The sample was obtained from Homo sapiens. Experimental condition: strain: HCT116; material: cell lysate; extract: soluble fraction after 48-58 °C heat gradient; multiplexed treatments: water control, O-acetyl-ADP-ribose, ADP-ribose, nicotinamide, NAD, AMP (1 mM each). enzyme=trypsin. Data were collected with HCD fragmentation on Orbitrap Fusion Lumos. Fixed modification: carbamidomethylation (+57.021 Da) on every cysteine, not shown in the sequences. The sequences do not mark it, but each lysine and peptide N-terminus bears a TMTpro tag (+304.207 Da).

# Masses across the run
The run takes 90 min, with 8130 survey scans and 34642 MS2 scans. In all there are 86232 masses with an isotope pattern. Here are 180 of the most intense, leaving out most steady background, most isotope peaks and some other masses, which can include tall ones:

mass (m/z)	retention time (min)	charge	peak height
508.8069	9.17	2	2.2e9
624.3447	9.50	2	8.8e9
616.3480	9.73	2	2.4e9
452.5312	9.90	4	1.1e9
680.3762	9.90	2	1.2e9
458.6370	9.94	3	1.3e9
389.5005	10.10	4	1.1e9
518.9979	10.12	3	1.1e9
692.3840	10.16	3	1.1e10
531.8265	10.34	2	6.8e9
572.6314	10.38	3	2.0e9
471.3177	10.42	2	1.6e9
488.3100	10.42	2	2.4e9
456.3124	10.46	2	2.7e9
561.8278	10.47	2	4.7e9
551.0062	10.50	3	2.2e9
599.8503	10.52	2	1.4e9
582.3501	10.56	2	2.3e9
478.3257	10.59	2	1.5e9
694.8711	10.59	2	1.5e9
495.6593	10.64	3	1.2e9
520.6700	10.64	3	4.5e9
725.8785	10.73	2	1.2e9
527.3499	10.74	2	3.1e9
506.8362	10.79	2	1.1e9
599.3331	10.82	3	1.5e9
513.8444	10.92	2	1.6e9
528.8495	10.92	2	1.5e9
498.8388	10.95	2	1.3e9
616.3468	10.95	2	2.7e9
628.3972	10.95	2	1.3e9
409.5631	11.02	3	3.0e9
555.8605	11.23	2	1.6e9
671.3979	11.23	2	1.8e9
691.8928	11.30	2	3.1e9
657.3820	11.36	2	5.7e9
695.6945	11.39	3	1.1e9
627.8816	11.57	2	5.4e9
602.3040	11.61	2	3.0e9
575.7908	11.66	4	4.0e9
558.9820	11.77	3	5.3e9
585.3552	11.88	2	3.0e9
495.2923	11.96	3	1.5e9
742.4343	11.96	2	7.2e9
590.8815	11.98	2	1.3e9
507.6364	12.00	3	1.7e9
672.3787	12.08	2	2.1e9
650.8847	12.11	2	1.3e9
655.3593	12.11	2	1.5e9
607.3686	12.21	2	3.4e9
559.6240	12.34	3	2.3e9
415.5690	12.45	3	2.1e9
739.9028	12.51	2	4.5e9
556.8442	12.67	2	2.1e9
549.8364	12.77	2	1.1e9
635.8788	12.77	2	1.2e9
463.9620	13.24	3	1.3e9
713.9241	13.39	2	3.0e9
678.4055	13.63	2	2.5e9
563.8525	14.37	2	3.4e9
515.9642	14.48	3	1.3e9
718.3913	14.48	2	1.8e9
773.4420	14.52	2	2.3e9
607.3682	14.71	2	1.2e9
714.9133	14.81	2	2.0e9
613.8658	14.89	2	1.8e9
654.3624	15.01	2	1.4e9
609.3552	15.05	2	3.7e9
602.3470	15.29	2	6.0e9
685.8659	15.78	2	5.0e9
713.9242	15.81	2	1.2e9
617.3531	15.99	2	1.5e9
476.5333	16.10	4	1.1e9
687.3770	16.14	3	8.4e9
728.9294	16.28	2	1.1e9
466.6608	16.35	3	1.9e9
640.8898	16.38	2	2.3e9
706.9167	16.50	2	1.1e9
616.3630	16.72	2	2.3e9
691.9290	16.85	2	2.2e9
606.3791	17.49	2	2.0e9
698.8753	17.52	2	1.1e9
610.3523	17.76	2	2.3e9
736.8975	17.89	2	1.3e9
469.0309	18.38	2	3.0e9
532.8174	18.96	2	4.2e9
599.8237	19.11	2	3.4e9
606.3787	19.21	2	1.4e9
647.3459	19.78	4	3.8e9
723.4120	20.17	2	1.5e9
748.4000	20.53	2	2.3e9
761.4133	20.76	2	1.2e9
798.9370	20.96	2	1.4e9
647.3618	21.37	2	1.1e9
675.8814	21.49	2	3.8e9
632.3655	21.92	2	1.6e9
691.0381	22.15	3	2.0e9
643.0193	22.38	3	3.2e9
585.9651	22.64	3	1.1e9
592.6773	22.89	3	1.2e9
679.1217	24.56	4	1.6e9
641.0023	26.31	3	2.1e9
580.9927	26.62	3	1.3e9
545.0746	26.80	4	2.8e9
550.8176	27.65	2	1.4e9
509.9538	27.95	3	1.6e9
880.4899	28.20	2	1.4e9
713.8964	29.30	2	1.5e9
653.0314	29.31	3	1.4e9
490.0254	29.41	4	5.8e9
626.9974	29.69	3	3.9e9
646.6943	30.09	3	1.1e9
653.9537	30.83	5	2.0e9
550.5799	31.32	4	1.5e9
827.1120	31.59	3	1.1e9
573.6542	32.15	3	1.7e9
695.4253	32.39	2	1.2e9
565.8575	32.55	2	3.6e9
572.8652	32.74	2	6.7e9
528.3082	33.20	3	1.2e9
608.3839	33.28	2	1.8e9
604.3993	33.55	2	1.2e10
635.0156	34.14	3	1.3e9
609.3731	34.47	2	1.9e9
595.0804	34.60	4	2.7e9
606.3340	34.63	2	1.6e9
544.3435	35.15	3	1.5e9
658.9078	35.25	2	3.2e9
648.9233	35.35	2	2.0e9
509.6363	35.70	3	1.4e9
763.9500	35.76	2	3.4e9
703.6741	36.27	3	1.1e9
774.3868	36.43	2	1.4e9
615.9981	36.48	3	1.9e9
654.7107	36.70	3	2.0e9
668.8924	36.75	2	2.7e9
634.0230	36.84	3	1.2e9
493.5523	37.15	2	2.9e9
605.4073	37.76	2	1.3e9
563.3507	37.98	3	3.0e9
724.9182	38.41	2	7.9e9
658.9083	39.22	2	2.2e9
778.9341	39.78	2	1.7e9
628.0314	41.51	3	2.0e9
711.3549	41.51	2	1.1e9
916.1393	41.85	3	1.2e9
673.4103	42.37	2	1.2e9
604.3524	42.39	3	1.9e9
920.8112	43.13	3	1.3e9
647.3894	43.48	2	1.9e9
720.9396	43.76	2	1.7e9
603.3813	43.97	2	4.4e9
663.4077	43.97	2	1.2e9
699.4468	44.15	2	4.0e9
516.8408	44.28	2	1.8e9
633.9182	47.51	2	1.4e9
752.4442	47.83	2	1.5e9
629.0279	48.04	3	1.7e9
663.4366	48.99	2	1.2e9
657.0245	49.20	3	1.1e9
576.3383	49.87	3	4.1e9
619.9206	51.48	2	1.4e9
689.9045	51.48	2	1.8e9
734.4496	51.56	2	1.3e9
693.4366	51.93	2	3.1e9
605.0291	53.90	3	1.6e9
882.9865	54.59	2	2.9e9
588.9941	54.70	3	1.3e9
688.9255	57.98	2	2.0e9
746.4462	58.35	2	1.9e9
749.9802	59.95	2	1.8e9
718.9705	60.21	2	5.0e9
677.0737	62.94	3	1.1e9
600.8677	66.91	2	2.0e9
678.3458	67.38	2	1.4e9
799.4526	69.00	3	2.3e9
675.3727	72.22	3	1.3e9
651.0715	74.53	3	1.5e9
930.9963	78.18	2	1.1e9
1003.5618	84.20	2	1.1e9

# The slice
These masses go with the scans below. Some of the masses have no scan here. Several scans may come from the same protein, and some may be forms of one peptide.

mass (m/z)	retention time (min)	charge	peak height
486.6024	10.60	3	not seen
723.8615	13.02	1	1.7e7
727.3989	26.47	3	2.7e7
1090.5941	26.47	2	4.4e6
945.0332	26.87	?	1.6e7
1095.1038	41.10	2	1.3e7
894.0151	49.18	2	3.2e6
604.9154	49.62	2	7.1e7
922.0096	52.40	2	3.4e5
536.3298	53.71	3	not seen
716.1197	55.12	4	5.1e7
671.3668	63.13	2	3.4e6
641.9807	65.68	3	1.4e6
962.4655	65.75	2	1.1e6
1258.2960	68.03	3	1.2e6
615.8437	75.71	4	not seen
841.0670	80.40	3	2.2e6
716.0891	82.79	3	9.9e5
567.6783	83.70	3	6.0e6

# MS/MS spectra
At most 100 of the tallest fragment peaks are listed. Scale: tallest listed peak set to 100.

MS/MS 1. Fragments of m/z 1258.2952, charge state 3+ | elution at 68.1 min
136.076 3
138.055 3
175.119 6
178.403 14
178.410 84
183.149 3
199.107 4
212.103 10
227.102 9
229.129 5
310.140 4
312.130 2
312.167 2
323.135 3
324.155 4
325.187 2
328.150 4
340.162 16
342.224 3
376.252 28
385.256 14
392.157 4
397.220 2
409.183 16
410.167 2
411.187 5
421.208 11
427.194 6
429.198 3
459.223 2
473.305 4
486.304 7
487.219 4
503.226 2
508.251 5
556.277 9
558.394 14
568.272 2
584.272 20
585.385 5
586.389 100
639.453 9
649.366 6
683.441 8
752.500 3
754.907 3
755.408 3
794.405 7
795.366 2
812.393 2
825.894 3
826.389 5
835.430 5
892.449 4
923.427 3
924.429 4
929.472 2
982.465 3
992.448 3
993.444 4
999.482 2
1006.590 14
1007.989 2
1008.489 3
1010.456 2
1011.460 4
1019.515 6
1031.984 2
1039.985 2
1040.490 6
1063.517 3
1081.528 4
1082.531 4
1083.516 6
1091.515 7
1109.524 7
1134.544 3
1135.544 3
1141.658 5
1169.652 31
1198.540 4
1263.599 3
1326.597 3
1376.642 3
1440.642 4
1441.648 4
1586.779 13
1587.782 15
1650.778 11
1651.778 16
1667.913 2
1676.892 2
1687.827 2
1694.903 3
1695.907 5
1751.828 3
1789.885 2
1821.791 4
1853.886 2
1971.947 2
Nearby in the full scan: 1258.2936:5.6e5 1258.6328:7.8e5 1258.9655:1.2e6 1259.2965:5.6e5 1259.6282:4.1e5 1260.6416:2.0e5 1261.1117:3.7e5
Peptide candidates:
#1 APLPPPEYPNQSVPETTPLNQDTM(ox)GEYTPLR, 0.99
What each peak is:
imm(Y)	136.076
y1	175.119
internal PET-H2O	310.140
internal PPE	324.155
y5²⁺	325.187
internal PET	328.150
internal PNQ	340.162
b1	376.252
y3	385.256
internal PPPE	421.208
internal PNQS	427.194
internal PETT	429.198
b2	473.305
y4	486.304
internal PPEY	487.219
internal YPNQ	503.226
a3	558.394
internal PLNQD	568.272
internal PPPEY	584.272
b3	586.389
y5	649.366
b4	683.441
y14²⁺	825.894
y14²⁺+i	826.389
y7	835.430
y8	982.465
b7	1006.590
y18-CH4SO²⁺	1007.989
y18-CH4SO²⁺+i	1008.489
y9-CH4SO	1019.515
y18²⁺	1039.985
y18²⁺+i	1040.490
y9	1083.516
y10-CH4SO	1134.544
y10-CH4SO+i	1135.544
a8	1141.658
b8	1169.652
y10	1198.540
y11	1326.597
y12-CH4SO	1376.642
y12	1440.642
y12+i	1441.648
y14-CH4SO	1586.779
y14-CH4SO+i	1587.782
y14	1650.778
y14+i	1651.778
b13-H2O	1676.892
y15-CH4SO	1687.827
b13	1694.903
b13+i	1695.907
y15	1751.828

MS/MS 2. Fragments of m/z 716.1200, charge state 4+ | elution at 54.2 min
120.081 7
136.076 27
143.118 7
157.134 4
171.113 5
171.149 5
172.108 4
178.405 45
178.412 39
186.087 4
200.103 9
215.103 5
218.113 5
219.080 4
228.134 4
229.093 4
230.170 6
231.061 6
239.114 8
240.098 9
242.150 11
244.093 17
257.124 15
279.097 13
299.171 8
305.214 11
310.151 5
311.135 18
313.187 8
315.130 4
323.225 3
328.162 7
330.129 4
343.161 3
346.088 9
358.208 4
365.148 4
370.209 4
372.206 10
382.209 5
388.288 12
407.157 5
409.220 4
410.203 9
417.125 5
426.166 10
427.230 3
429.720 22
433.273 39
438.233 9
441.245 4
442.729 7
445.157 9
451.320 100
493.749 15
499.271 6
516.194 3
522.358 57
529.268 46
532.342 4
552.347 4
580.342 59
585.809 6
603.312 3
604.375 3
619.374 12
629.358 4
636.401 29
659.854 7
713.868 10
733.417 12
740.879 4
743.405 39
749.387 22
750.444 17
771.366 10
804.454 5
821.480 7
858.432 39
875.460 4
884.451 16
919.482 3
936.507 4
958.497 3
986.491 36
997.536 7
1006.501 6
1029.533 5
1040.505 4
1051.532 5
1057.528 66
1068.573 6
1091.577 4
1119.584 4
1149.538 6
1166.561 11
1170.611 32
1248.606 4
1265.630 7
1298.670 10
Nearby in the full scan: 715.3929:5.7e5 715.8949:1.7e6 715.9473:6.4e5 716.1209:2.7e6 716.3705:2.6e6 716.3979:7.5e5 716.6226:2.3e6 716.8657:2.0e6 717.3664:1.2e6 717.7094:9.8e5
Peptide candidates:
#1 QFYDQALQQAVVDDDANNAK, 0.99
What each peak is:
imm(F)	120.081
imm(Y)	136.076
internal AV-CO	143.118
internal AV	171.113
internal QA-CO	172.108
internal AN	186.087
internal QA	200.103
internal VD	215.103
internal NN	229.093
internal DD	231.061
internal LQ	242.150
internal DQ	244.093
internal QQ	257.124
internal YD	279.097
internal QAV	299.171
tag ion	305.214
internal QAL	313.187
internal DQA	315.130
internal QQA	328.162
internal VDD	330.129
internal DDD	346.088
internal LQQ	370.209
internal YDQ	407.157
internal DDDA	417.125
internal FYD	426.166
internal QQAV	427.230
b1	433.273
internal QALQ	441.245
internal VDDD	445.157
y1	451.320
y2	522.358
a2	552.347
b2	580.342
y3-NH3	619.374
y3	636.401
y4-NH3	733.417
b3	743.405
y4	750.444
y5-NH3	804.454
y5	821.480
b4	858.432
y6-NH3	919.482
y6	936.507
a5	958.497
b5	986.491
a6	1029.533
b6-NH3	1040.505
y7	1051.532
b6	1057.528
y8-NH3	1149.538
y8	1166.561
b7	1170.611
y9-NH3	1248.606
y9	1265.630
b8	1298.670

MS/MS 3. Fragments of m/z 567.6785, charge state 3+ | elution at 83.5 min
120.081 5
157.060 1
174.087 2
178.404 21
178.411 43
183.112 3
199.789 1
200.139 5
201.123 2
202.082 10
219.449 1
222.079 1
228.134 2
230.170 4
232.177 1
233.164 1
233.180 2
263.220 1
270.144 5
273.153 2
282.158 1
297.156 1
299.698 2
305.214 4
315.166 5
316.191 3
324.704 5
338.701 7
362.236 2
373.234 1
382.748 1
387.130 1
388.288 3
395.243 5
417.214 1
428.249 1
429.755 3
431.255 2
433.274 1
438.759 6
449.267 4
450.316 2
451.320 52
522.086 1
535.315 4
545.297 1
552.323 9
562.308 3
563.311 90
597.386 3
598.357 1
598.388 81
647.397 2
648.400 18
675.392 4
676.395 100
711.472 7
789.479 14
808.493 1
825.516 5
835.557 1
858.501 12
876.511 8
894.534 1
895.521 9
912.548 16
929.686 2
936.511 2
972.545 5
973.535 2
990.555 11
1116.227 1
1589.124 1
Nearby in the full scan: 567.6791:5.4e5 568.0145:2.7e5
Peptide candidates:
#1 GSNIISNLFK, 0.99
What each peak is:
imm(F)	120.081
internal SN-CO	174.087
internal IS-H2O	183.112
internal NI-CO	200.139
internal IS	201.123
internal SN	202.082
internal NI	228.134
internal SNI-H2O	297.156
y2²⁺	299.698
tag ion	305.214
internal SNI	315.166
b1	362.236
internal SNII	428.249
b2-H2O	431.255
b2	449.267
y1	451.320
a3	535.315
b3-H2O	545.297
b3	563.311
y2	598.388
a4	648.400
b4	676.395
y3	711.472
b5	789.479
y4-NH3	808.493
y4	825.516
b6-H2O	858.501
b6	876.511
y5-H2O	894.534
y5-NH3	895.521
y5	912.548
b7-H2O	972.545
b7-NH3	973.535
b7	990.555

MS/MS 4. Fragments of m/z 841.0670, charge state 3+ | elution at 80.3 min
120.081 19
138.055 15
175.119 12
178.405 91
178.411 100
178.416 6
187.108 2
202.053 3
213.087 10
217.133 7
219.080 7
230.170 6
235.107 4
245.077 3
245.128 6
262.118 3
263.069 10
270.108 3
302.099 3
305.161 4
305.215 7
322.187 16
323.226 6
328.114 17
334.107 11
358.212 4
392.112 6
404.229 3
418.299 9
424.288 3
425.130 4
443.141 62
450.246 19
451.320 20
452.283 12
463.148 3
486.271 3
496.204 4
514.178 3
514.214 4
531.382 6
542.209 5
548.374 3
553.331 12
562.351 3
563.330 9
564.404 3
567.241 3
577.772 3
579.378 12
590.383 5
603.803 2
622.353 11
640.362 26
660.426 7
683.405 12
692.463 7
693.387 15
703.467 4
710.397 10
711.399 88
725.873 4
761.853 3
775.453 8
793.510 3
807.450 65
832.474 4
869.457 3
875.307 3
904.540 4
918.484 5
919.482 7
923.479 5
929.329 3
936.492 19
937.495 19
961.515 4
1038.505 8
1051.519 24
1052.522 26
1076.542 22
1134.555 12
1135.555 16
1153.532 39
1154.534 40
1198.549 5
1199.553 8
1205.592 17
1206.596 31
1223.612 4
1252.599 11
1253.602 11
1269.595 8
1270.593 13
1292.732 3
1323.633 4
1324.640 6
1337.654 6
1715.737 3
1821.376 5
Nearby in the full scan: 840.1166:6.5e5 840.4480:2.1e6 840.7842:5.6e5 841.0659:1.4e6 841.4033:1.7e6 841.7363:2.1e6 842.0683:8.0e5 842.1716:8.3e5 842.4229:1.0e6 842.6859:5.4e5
Peptide candidates:
#1 FTSAPDDDVAM(ox)DEPFLQFR, 0.99
What each peak is:
imm(F)	120.081
y1	175.119
y2-NH3	305.161
tag ion	305.215
y2	322.187
internal PDD	328.114
internal AM(ox)D	334.107
internal PFL	358.212
internal M(ox)DE	392.112
y6²⁺	404.229
a1	424.288
internal PDDD	443.141
y3	450.246
b1	452.283
internal AM(ox)DE	463.148
internal PFLQ	486.271
internal PDDDV	542.209
b2	553.331
y4	563.330
b3-H2O	622.353
b3	640.362
a4	683.405
b4-H2O	693.387
y5	710.397
b4	711.399
y6	807.450
y7-H2O	918.484
b6	923.479
y7	936.492
y7+i	937.495
b7	1038.505
y8	1051.519
y8+i	1052.522
y9-CH4SO	1134.555
y9-CH4SO+i	1135.555
b8	1153.532
b8+i	1154.534
y9	1198.549
y10-CH4SO	1205.592
b9	1252.599
b9+i	1253.602
y10	1269.595
b10	1323.633
b10+i	1324.640

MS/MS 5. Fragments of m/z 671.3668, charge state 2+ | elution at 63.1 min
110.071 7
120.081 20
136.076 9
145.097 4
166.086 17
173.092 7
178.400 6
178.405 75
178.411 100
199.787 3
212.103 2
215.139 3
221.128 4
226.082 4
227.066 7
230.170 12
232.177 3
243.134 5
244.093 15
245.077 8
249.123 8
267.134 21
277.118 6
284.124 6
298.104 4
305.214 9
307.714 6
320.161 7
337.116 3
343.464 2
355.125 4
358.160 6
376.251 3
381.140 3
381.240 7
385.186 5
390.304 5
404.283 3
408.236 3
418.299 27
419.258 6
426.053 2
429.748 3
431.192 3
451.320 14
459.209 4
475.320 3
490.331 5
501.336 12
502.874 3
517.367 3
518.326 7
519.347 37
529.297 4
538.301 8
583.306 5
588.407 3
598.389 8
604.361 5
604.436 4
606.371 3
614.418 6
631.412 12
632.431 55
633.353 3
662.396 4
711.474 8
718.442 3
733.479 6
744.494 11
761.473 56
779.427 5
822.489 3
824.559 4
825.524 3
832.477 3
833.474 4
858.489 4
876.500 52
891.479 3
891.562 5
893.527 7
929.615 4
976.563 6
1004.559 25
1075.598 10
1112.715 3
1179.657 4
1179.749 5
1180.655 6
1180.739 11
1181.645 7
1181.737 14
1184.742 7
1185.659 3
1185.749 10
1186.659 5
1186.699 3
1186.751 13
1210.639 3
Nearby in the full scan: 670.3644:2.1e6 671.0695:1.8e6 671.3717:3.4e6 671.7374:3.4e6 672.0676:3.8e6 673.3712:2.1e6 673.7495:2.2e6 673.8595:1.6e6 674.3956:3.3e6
Peptide candidates:
#1 LTLEDQATF, 0.99
What each peak is:
imm(F)	120.081
y1	166.086
y2-H2O	249.123
y2	267.134
tag ion	305.214
y3-H2O	320.161
internal LED	358.160
a1	390.304
b1	418.299
internal TLED	459.209
b2-H2O	501.336
b2	519.347
a3	604.436
b3-H2O	614.418
b3	632.431
a4	733.479
b4	761.473
b5-H2O	858.489
b5	876.500
a6	976.563
b6	1004.559
b7	1075.598

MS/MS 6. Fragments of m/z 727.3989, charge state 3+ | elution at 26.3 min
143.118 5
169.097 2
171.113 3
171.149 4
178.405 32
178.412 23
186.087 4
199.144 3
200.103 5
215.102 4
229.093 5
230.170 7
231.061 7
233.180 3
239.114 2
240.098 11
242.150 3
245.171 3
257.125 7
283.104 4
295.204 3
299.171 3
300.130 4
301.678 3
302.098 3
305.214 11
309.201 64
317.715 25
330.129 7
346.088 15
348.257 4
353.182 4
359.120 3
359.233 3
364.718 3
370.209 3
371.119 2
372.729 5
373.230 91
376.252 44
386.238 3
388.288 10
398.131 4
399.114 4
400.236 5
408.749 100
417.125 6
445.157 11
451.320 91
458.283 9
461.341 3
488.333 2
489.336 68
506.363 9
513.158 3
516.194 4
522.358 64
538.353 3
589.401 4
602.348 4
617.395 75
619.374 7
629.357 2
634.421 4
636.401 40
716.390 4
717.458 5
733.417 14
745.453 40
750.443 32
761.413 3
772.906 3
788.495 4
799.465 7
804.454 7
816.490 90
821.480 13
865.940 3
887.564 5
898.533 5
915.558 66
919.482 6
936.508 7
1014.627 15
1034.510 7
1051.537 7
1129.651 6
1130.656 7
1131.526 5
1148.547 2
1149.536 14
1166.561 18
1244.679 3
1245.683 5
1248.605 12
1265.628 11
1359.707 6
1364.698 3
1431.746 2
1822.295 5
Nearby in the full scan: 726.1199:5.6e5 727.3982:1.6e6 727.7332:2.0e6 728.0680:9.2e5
Relative to scan 2, the neutral mass is about 681.28 Da lighter. The peaks in common include scan 2's y2, y3, y4, y5, y6, y7, y8 and y9. Moved by the same mass: that scan's b6 to 376.252 (b1 here), b7 to 489.336 (b2 here), b8 to 617.395 (b3 here).
Peptide candidates:
#1 ALQQAVVDDDANNAK, 0.99
What each peak is:
internal AV-CO	143.118
internal AV	171.113
internal VV-CO	171.149
internal AN	186.087
internal VV	199.144
internal QA	200.103
internal VD	215.102
internal NN	229.093
internal DD	231.061
internal LQ	242.150
internal QQ	257.125
internal QAV	299.171
internal ANN	300.130
internal DDA	302.098
tag ion	305.214
internal VDD	330.129
internal DDD	346.088
a1	348.257
internal LQQ	370.209
b1	376.252
internal DDDA	417.125
internal VDDD	445.157
y1	451.320
a2	461.341
b2	489.336
y2	522.358
a3	589.401
b3	617.395
y3-NH3	619.374
y3	636.401
a4	717.458
y4-NH3	733.417
b4	745.453
y4	750.443
a5	788.495
b5-NH3	799.465
y5-NH3	804.454
b5	816.490
y5	821.480
a6	887.564
b6-NH3	898.533
b6	915.558
y6-NH3	919.482
y6	936.508
b7	1014.627
y7-NH3	1034.510
y7	1051.537
b8	1129.651
b8+i	1130.656
y8-H2O	1148.547
y8-NH3	1149.536
y8	1166.561
b9	1244.679
b9+i	1245.683
y9-NH3	1248.605
y9	1265.628
b10	1359.707
y10	1364.698

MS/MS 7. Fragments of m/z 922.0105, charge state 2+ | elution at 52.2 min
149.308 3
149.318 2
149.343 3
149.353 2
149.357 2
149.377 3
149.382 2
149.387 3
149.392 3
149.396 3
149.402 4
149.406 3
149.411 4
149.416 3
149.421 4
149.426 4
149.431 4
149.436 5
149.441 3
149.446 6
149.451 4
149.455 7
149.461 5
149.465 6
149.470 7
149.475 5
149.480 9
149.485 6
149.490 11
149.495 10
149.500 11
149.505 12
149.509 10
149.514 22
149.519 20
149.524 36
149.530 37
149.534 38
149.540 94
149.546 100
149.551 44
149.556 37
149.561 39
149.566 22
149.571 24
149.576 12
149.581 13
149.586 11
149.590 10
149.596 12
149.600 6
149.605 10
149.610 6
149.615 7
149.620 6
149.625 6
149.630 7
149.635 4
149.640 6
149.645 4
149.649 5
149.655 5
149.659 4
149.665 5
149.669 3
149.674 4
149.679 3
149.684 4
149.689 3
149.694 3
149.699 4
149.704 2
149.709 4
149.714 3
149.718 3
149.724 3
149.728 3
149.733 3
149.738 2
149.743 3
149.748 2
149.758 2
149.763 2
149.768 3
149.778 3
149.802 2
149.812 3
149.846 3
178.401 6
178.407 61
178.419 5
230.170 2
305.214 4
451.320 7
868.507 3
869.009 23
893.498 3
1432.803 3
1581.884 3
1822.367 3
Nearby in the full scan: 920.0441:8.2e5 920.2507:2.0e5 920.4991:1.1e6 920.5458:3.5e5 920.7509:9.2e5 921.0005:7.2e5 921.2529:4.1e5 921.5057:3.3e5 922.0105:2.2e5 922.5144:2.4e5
Peptide candidates: unknown

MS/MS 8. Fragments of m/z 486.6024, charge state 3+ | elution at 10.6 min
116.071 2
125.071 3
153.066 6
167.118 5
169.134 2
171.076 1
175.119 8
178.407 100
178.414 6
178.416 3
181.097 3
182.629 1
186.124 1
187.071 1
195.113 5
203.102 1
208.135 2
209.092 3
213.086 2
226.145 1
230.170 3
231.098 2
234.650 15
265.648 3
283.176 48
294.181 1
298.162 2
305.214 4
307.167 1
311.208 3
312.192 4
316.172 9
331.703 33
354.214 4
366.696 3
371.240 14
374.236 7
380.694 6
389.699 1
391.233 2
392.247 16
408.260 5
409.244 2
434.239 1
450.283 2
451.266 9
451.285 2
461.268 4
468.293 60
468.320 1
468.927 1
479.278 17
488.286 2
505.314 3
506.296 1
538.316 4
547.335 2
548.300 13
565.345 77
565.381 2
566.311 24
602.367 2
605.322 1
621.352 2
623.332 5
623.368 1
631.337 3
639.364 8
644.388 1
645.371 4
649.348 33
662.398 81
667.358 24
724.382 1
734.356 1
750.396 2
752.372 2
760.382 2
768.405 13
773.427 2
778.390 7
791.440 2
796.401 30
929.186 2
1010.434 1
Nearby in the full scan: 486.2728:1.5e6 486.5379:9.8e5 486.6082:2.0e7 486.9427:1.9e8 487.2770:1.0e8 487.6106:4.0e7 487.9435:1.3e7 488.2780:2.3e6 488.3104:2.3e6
Peptide candidates:
#1 SSSTEPPPPVR, 0.99
What each peak is:
internal PP-CO	167.118
y1	175.119
y3²⁺	186.124
internal PP	195.113
internal TE-CO	203.102
internal TE-H2O	213.086
internal TE	231.098
y4²⁺	234.650
y5²⁺	283.176
internal PPV	294.181
tag ion	305.214
y6²⁺	331.703
y3-NH3	354.214
y3	371.240
internal PPPV	391.233
b1	392.247
y4-H2O	450.283
y4-NH3	451.266
a2	451.285
b2-H2O	461.268
y4	468.293
b2	479.278
internal PPPPV	488.286
a3	538.316
b3-H2O	548.300
y5	565.345
b3	566.311
a4	639.364
y6-NH3	645.371
b4-H2O	649.348
y6	662.398
b4	667.358
a5	768.405
y7-H2O	773.427
b5-H2O	778.390
y7	791.440
b5	796.401

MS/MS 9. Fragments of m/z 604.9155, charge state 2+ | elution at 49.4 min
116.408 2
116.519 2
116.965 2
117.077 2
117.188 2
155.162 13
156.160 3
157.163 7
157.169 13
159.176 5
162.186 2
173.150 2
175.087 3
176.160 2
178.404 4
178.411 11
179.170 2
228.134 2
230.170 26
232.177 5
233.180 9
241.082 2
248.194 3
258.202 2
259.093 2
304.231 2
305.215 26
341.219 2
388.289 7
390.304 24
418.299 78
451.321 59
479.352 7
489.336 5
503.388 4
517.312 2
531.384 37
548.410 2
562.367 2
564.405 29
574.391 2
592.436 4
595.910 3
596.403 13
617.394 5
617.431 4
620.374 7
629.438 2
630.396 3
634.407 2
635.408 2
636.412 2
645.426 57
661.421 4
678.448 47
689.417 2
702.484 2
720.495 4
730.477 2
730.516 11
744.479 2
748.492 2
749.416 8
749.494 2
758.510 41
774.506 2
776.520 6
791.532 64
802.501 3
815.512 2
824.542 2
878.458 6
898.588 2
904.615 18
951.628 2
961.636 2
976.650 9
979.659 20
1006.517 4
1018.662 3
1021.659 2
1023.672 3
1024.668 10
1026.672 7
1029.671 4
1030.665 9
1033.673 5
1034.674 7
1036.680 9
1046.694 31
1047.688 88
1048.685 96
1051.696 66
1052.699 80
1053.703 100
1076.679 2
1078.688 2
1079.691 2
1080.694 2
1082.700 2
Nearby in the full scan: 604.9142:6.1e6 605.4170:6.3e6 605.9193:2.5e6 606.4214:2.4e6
Peptide candidates: unidentified

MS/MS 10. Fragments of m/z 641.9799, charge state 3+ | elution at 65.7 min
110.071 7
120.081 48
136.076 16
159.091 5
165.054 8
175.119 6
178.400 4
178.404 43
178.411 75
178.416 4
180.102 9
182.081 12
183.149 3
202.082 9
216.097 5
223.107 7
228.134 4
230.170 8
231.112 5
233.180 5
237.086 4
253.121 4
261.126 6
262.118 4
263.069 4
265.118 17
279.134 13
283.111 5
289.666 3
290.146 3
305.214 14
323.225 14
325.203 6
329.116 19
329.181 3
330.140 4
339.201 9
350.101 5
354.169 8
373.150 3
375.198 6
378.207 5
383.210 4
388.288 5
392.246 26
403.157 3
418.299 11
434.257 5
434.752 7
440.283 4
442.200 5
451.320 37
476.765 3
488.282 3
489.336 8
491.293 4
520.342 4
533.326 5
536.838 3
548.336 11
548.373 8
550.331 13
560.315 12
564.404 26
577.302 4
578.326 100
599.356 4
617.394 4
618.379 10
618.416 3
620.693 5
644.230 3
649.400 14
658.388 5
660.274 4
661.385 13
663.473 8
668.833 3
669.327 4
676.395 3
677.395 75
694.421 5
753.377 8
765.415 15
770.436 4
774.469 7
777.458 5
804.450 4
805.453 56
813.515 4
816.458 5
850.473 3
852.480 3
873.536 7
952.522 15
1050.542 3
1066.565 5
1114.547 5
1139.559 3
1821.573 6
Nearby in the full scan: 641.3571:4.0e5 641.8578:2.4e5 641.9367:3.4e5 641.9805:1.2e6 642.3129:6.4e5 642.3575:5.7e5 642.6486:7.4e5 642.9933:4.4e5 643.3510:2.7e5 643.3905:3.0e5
Peptide candidates:
#1 SWVQFNSNSQLM(ox)Y, 0.99
What each peak is:
imm(F)	120.081
imm(Y)	136.076
imm(W)	159.091
y1	182.081
y2-CH4SO	265.118
tag ion	305.214
y2	329.116
internal SQL	329.181
internal NSQ	330.140
b1	392.246
internal NSNS	403.157
y3	442.200
a2	550.331
b2-H2O	560.315
b2	578.326
a3	649.400
b3	677.395
a4	777.458
b4	805.453
b5	952.522
b6	1066.565

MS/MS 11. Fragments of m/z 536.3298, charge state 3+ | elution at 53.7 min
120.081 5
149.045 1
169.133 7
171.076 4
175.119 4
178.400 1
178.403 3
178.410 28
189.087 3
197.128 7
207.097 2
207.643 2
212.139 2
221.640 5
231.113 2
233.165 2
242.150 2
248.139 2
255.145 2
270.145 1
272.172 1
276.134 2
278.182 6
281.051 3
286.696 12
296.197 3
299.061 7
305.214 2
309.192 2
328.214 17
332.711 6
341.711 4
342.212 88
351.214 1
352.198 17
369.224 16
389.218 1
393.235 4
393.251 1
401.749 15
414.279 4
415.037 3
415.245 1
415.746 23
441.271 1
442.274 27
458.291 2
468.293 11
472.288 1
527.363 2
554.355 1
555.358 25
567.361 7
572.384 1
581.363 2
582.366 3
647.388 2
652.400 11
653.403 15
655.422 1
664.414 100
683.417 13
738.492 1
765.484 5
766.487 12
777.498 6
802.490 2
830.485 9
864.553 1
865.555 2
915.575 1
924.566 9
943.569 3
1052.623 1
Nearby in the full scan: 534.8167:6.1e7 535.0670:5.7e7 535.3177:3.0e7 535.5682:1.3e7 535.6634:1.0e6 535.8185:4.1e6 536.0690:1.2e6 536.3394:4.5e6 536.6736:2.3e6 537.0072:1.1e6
Peptide candidates:
#1 HLQFIPVVPPR, 0.99
What each peak is:
imm(F)	120.081
internal PV-CO	169.133
y1	175.119
internal PV	197.128
b1²⁺	221.640
internal LQ	242.150
internal QF-CO	248.139
y2-NH3	255.145
y2	272.172
internal QF	276.134
b2²⁺	278.182
internal PVV	296.197
tag ion	305.214
y6²⁺	332.711
b3²⁺	342.212
y3-H2O	351.214
y3-NH3	352.198
y3	369.224
internal LQF	389.218
internal PVVP	393.251
a1	414.279
b4²⁺	415.746
b1	442.274
y4	468.293
b5²⁺	472.288
a2	527.363
b2	555.358
y5	567.361
y6-NH3	647.388
a3	655.422
y6	664.414
b3	683.417
y7	777.498
a4	802.490
b4	830.485
a5	915.575
y8	924.566
b5	943.569
y9	1052.623

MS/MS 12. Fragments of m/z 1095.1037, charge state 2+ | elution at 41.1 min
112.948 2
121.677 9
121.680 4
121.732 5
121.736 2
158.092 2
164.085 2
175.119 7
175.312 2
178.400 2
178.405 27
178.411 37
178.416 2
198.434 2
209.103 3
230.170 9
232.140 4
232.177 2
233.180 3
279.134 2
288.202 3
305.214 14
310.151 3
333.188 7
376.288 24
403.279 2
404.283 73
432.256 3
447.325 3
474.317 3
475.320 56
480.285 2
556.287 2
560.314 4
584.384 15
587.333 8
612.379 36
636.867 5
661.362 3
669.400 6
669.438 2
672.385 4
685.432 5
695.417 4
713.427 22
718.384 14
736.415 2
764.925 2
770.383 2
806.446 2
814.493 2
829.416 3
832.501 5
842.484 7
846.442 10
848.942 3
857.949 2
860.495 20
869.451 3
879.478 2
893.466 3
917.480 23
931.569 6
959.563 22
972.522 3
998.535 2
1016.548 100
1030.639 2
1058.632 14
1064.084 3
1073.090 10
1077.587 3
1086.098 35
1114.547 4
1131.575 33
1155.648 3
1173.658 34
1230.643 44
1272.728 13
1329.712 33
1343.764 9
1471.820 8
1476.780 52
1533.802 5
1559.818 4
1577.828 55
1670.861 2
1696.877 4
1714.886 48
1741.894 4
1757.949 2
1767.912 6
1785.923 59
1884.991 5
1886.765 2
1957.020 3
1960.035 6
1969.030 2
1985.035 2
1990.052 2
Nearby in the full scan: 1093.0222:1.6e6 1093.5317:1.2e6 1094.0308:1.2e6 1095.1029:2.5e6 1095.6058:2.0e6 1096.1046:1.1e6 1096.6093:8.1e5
Peptide candidates:
#1 VAHTFVVDVAQGTQVTGR, 0.99
What each peak is:
y1-NH3	158.092
y1	175.119
internal AH	209.103
y2	232.140
tag ion	305.214
internal AHT	310.151
y3	333.188
a1	376.288
b1	404.283
y4	432.256
a2	447.325
b2	475.320
y5	560.314
a3	584.384
b3	612.379
b9²⁺	636.867
y6	661.362
b10²⁺	672.385
a4	685.432
b4-H2O	695.417
b4	713.427
y7	718.384
b11²⁺	736.415
b12²⁺	764.925
b13-H2O²⁺	806.446
y8-NH3	829.416
a5	832.501
b5-H2O	842.484
y8	846.442
y16-H2O²⁺	848.942
y16²⁺	857.949
b5	860.495
b14²⁺	879.478
y17²⁺	893.466
y9	917.480
a6	931.569
b6	959.563
y10-H2O	998.535
y10	1016.548
a7	1030.639
b7	1058.632
parent-H2O²⁺	1086.098
y11-NH3	1114.547
y11	1131.575
b8-H2O	1155.648
b8	1173.658
y12	1230.643
b9	1272.728
y13	1329.712
b10	1343.764
b11	1471.820
y14	1476.780
y15-H2O	1559.818
y15	1577.828
y16-H2O	1696.877
y16	1714.886
b14	1757.949
y17-H2O	1767.912
y17	1785.923

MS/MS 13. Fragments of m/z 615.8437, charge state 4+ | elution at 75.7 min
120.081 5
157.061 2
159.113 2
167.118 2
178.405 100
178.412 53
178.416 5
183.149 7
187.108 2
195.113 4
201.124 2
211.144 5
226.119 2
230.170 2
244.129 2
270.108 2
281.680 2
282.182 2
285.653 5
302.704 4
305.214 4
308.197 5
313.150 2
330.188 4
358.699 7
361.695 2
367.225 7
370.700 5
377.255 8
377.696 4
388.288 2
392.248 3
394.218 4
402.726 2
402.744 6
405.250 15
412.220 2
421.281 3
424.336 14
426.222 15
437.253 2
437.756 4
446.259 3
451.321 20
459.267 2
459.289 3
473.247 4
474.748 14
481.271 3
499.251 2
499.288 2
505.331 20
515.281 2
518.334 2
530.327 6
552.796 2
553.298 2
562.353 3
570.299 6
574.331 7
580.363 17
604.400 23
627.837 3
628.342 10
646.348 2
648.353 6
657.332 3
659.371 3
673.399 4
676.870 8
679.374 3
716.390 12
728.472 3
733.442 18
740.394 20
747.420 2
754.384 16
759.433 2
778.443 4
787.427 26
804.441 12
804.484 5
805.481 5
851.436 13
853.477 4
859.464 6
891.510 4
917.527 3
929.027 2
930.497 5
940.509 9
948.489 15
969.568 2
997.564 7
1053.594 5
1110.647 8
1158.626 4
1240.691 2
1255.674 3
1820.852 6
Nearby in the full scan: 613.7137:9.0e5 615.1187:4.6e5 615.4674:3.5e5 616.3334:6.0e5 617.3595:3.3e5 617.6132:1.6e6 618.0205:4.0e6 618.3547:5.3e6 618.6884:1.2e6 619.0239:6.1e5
Peptide candidates:
#1 SLVEASSSGVSVLSLCEK, 0.99
What each peak is:
internal SGV-H2O	226.119
internal SGV	244.129
y2-H2O²⁺	281.680
tag ion	305.214
y3-H2O²⁺	361.695
y3²⁺	370.700
b1	392.248
y1	451.321
b2	505.331
y2-H2O	562.353
y2	580.363
b3	604.400
b4	733.442
y3	740.394
b5	804.484
y4	853.477
b6	891.510
y5	940.509
y6	1053.594

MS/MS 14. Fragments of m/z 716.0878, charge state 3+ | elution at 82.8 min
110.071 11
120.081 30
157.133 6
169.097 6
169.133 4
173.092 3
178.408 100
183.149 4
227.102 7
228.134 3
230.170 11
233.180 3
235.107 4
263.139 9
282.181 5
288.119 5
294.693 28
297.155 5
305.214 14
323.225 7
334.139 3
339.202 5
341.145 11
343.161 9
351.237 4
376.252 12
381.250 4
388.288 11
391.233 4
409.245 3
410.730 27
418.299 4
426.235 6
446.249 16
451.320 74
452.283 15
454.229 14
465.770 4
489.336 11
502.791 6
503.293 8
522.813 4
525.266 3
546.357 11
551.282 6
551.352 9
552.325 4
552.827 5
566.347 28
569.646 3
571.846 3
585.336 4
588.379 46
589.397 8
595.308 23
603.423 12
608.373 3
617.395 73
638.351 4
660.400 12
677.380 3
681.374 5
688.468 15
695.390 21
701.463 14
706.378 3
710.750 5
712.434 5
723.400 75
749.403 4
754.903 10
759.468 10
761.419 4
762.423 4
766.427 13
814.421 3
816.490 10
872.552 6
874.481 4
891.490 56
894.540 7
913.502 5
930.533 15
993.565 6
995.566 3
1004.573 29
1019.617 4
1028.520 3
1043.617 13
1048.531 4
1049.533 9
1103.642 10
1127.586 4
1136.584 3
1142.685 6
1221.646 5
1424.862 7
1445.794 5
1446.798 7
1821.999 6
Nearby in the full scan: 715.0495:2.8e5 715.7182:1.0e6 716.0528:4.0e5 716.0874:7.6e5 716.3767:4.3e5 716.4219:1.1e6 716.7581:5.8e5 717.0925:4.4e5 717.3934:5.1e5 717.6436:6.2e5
Peptide candidates:
#1 FVGDPALVLNDIHK, 0.99
What each peak is:
imm(H)	110.071
imm(F)	120.081
internal PAL	282.181
y2²⁺	294.693
tag ion	305.214
internal GDPA	341.145
internal LND	343.161
y3²⁺	351.237
internal PALV	381.250
y1	451.320
b1	452.283
y5²⁺	465.770
b2	551.352
y7²⁺	571.846
y2	588.379
b3	608.373
y3	701.463
y10²⁺	712.434
b4	723.400
y4	816.490
b6	891.490
y5-NH3	913.502
y5	930.533
b7	1004.573
y6	1043.617
b8	1103.642
y7	1142.685
b11	1445.794
b11+i	1446.798

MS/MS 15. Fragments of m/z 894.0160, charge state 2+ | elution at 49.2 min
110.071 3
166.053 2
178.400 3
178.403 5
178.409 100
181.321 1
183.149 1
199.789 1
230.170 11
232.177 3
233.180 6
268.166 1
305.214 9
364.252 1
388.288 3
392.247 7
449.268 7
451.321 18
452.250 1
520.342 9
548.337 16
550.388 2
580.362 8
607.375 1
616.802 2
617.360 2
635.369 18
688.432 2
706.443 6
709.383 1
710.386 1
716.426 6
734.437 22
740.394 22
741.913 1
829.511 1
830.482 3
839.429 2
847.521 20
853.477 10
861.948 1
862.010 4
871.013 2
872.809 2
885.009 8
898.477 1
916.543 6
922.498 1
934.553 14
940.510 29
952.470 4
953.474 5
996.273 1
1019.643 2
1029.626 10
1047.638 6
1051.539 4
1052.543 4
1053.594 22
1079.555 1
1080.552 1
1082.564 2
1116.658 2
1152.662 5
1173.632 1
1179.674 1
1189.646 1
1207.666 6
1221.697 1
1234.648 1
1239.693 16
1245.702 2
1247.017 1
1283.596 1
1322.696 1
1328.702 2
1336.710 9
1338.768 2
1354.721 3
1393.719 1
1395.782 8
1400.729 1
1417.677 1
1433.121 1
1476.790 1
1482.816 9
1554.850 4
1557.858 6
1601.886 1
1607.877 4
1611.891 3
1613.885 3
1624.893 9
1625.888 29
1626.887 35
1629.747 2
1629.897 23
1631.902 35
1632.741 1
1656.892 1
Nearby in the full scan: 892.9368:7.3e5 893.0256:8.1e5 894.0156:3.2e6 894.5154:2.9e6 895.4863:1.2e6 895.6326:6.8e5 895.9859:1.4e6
Relative to scan 13, the neutral mass is about 673.33 Da lighter. Shared peaks include scan 13's b1, y1, y2, y3, y4, y5 and y6.
Peptide candidates:
#1 SGVSVLSLCEK, 0.99
What each peak is:
tag ion	305.214
a1	364.252
b1	392.247
b2	449.268
y1	451.321
a3	520.342
b3	548.337
y2	580.362
a4	607.375
b4-H2O	617.360
b4	635.369
a5	706.443
b5-H2O	716.426
b5	734.437
y3	740.394
b6-H2O	829.511
b6	847.521
y4	853.477
parent-H2O²⁺	885.009
b7-H2O	916.543
y5-H2O	922.498
b7	934.553
y5	940.510
a8	1019.643
b8-H2O	1029.626
b8	1047.638
y6	1053.594
y7	1152.662
a9	1179.674
b9	1207.666
y8	1239.693
b10	1336.710
y9	1338.768
y10	1395.782

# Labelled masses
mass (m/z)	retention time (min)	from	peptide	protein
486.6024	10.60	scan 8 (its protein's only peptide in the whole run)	SSSTEPPPPVR	CPSF7 (rests on one peptide)
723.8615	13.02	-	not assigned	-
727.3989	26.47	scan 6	ALQQAVVDDDANNAK	CD81
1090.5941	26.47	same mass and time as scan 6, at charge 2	ALQQAVVDDDANNAK	CD81
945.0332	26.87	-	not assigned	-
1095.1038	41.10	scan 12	VAHTFVVDVAQGTQVTGR	PA2G4
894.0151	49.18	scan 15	SGVSVLSLCEK	PA2G4
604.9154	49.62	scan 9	not assigned	-
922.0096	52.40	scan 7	not assigned	-
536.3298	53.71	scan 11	HLQFIPVVPPR	DAG1
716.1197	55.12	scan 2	QFYDQALQQAVVDDDANNAK	CD81
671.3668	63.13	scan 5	LTLEDQATF	DAG1
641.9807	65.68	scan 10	SWVQFNSNSQLM(ox)Y	DAG1
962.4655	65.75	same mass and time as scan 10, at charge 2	SWVQFNSNSQLM(ox)Y	DAG1
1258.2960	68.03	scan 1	APLPPPEYPNQSVPETTPLNQDTM(ox)GEYTPLR	DAG1
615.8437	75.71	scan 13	SLVEASSSGVSVLSLCEK	PA2G4
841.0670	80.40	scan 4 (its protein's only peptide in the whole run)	FTSAPDDDVAM(ox)DEPFLQFR	FRMD8P1 (or a close relative) (rests on one peptide)
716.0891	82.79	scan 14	FVGDPALVLNDIHK	DAG1
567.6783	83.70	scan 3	GSNIISNLFK	CD81

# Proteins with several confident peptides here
- Scans 1, 5, 10, 11 and 14: 5 peptides of Dystroglycan 1 (DAG1, Q14118). These scans cover residues 550-562, 612-625, 715-725, 783-791 and 824-854 of its 895 residues.
- Scans 2, 3 and 6: 3 peptides of CD81 antigen (CD81, P60033). These scans cover residues 125-144 and 178-187 of its 236 residues.
- Scans 12, 13 and 15: 3 peptides of Proliferation-associated protein 2G4 (PA2G4, Q9UQ80). These scans cover residues 34-51 and 121-138 of its 394 residues.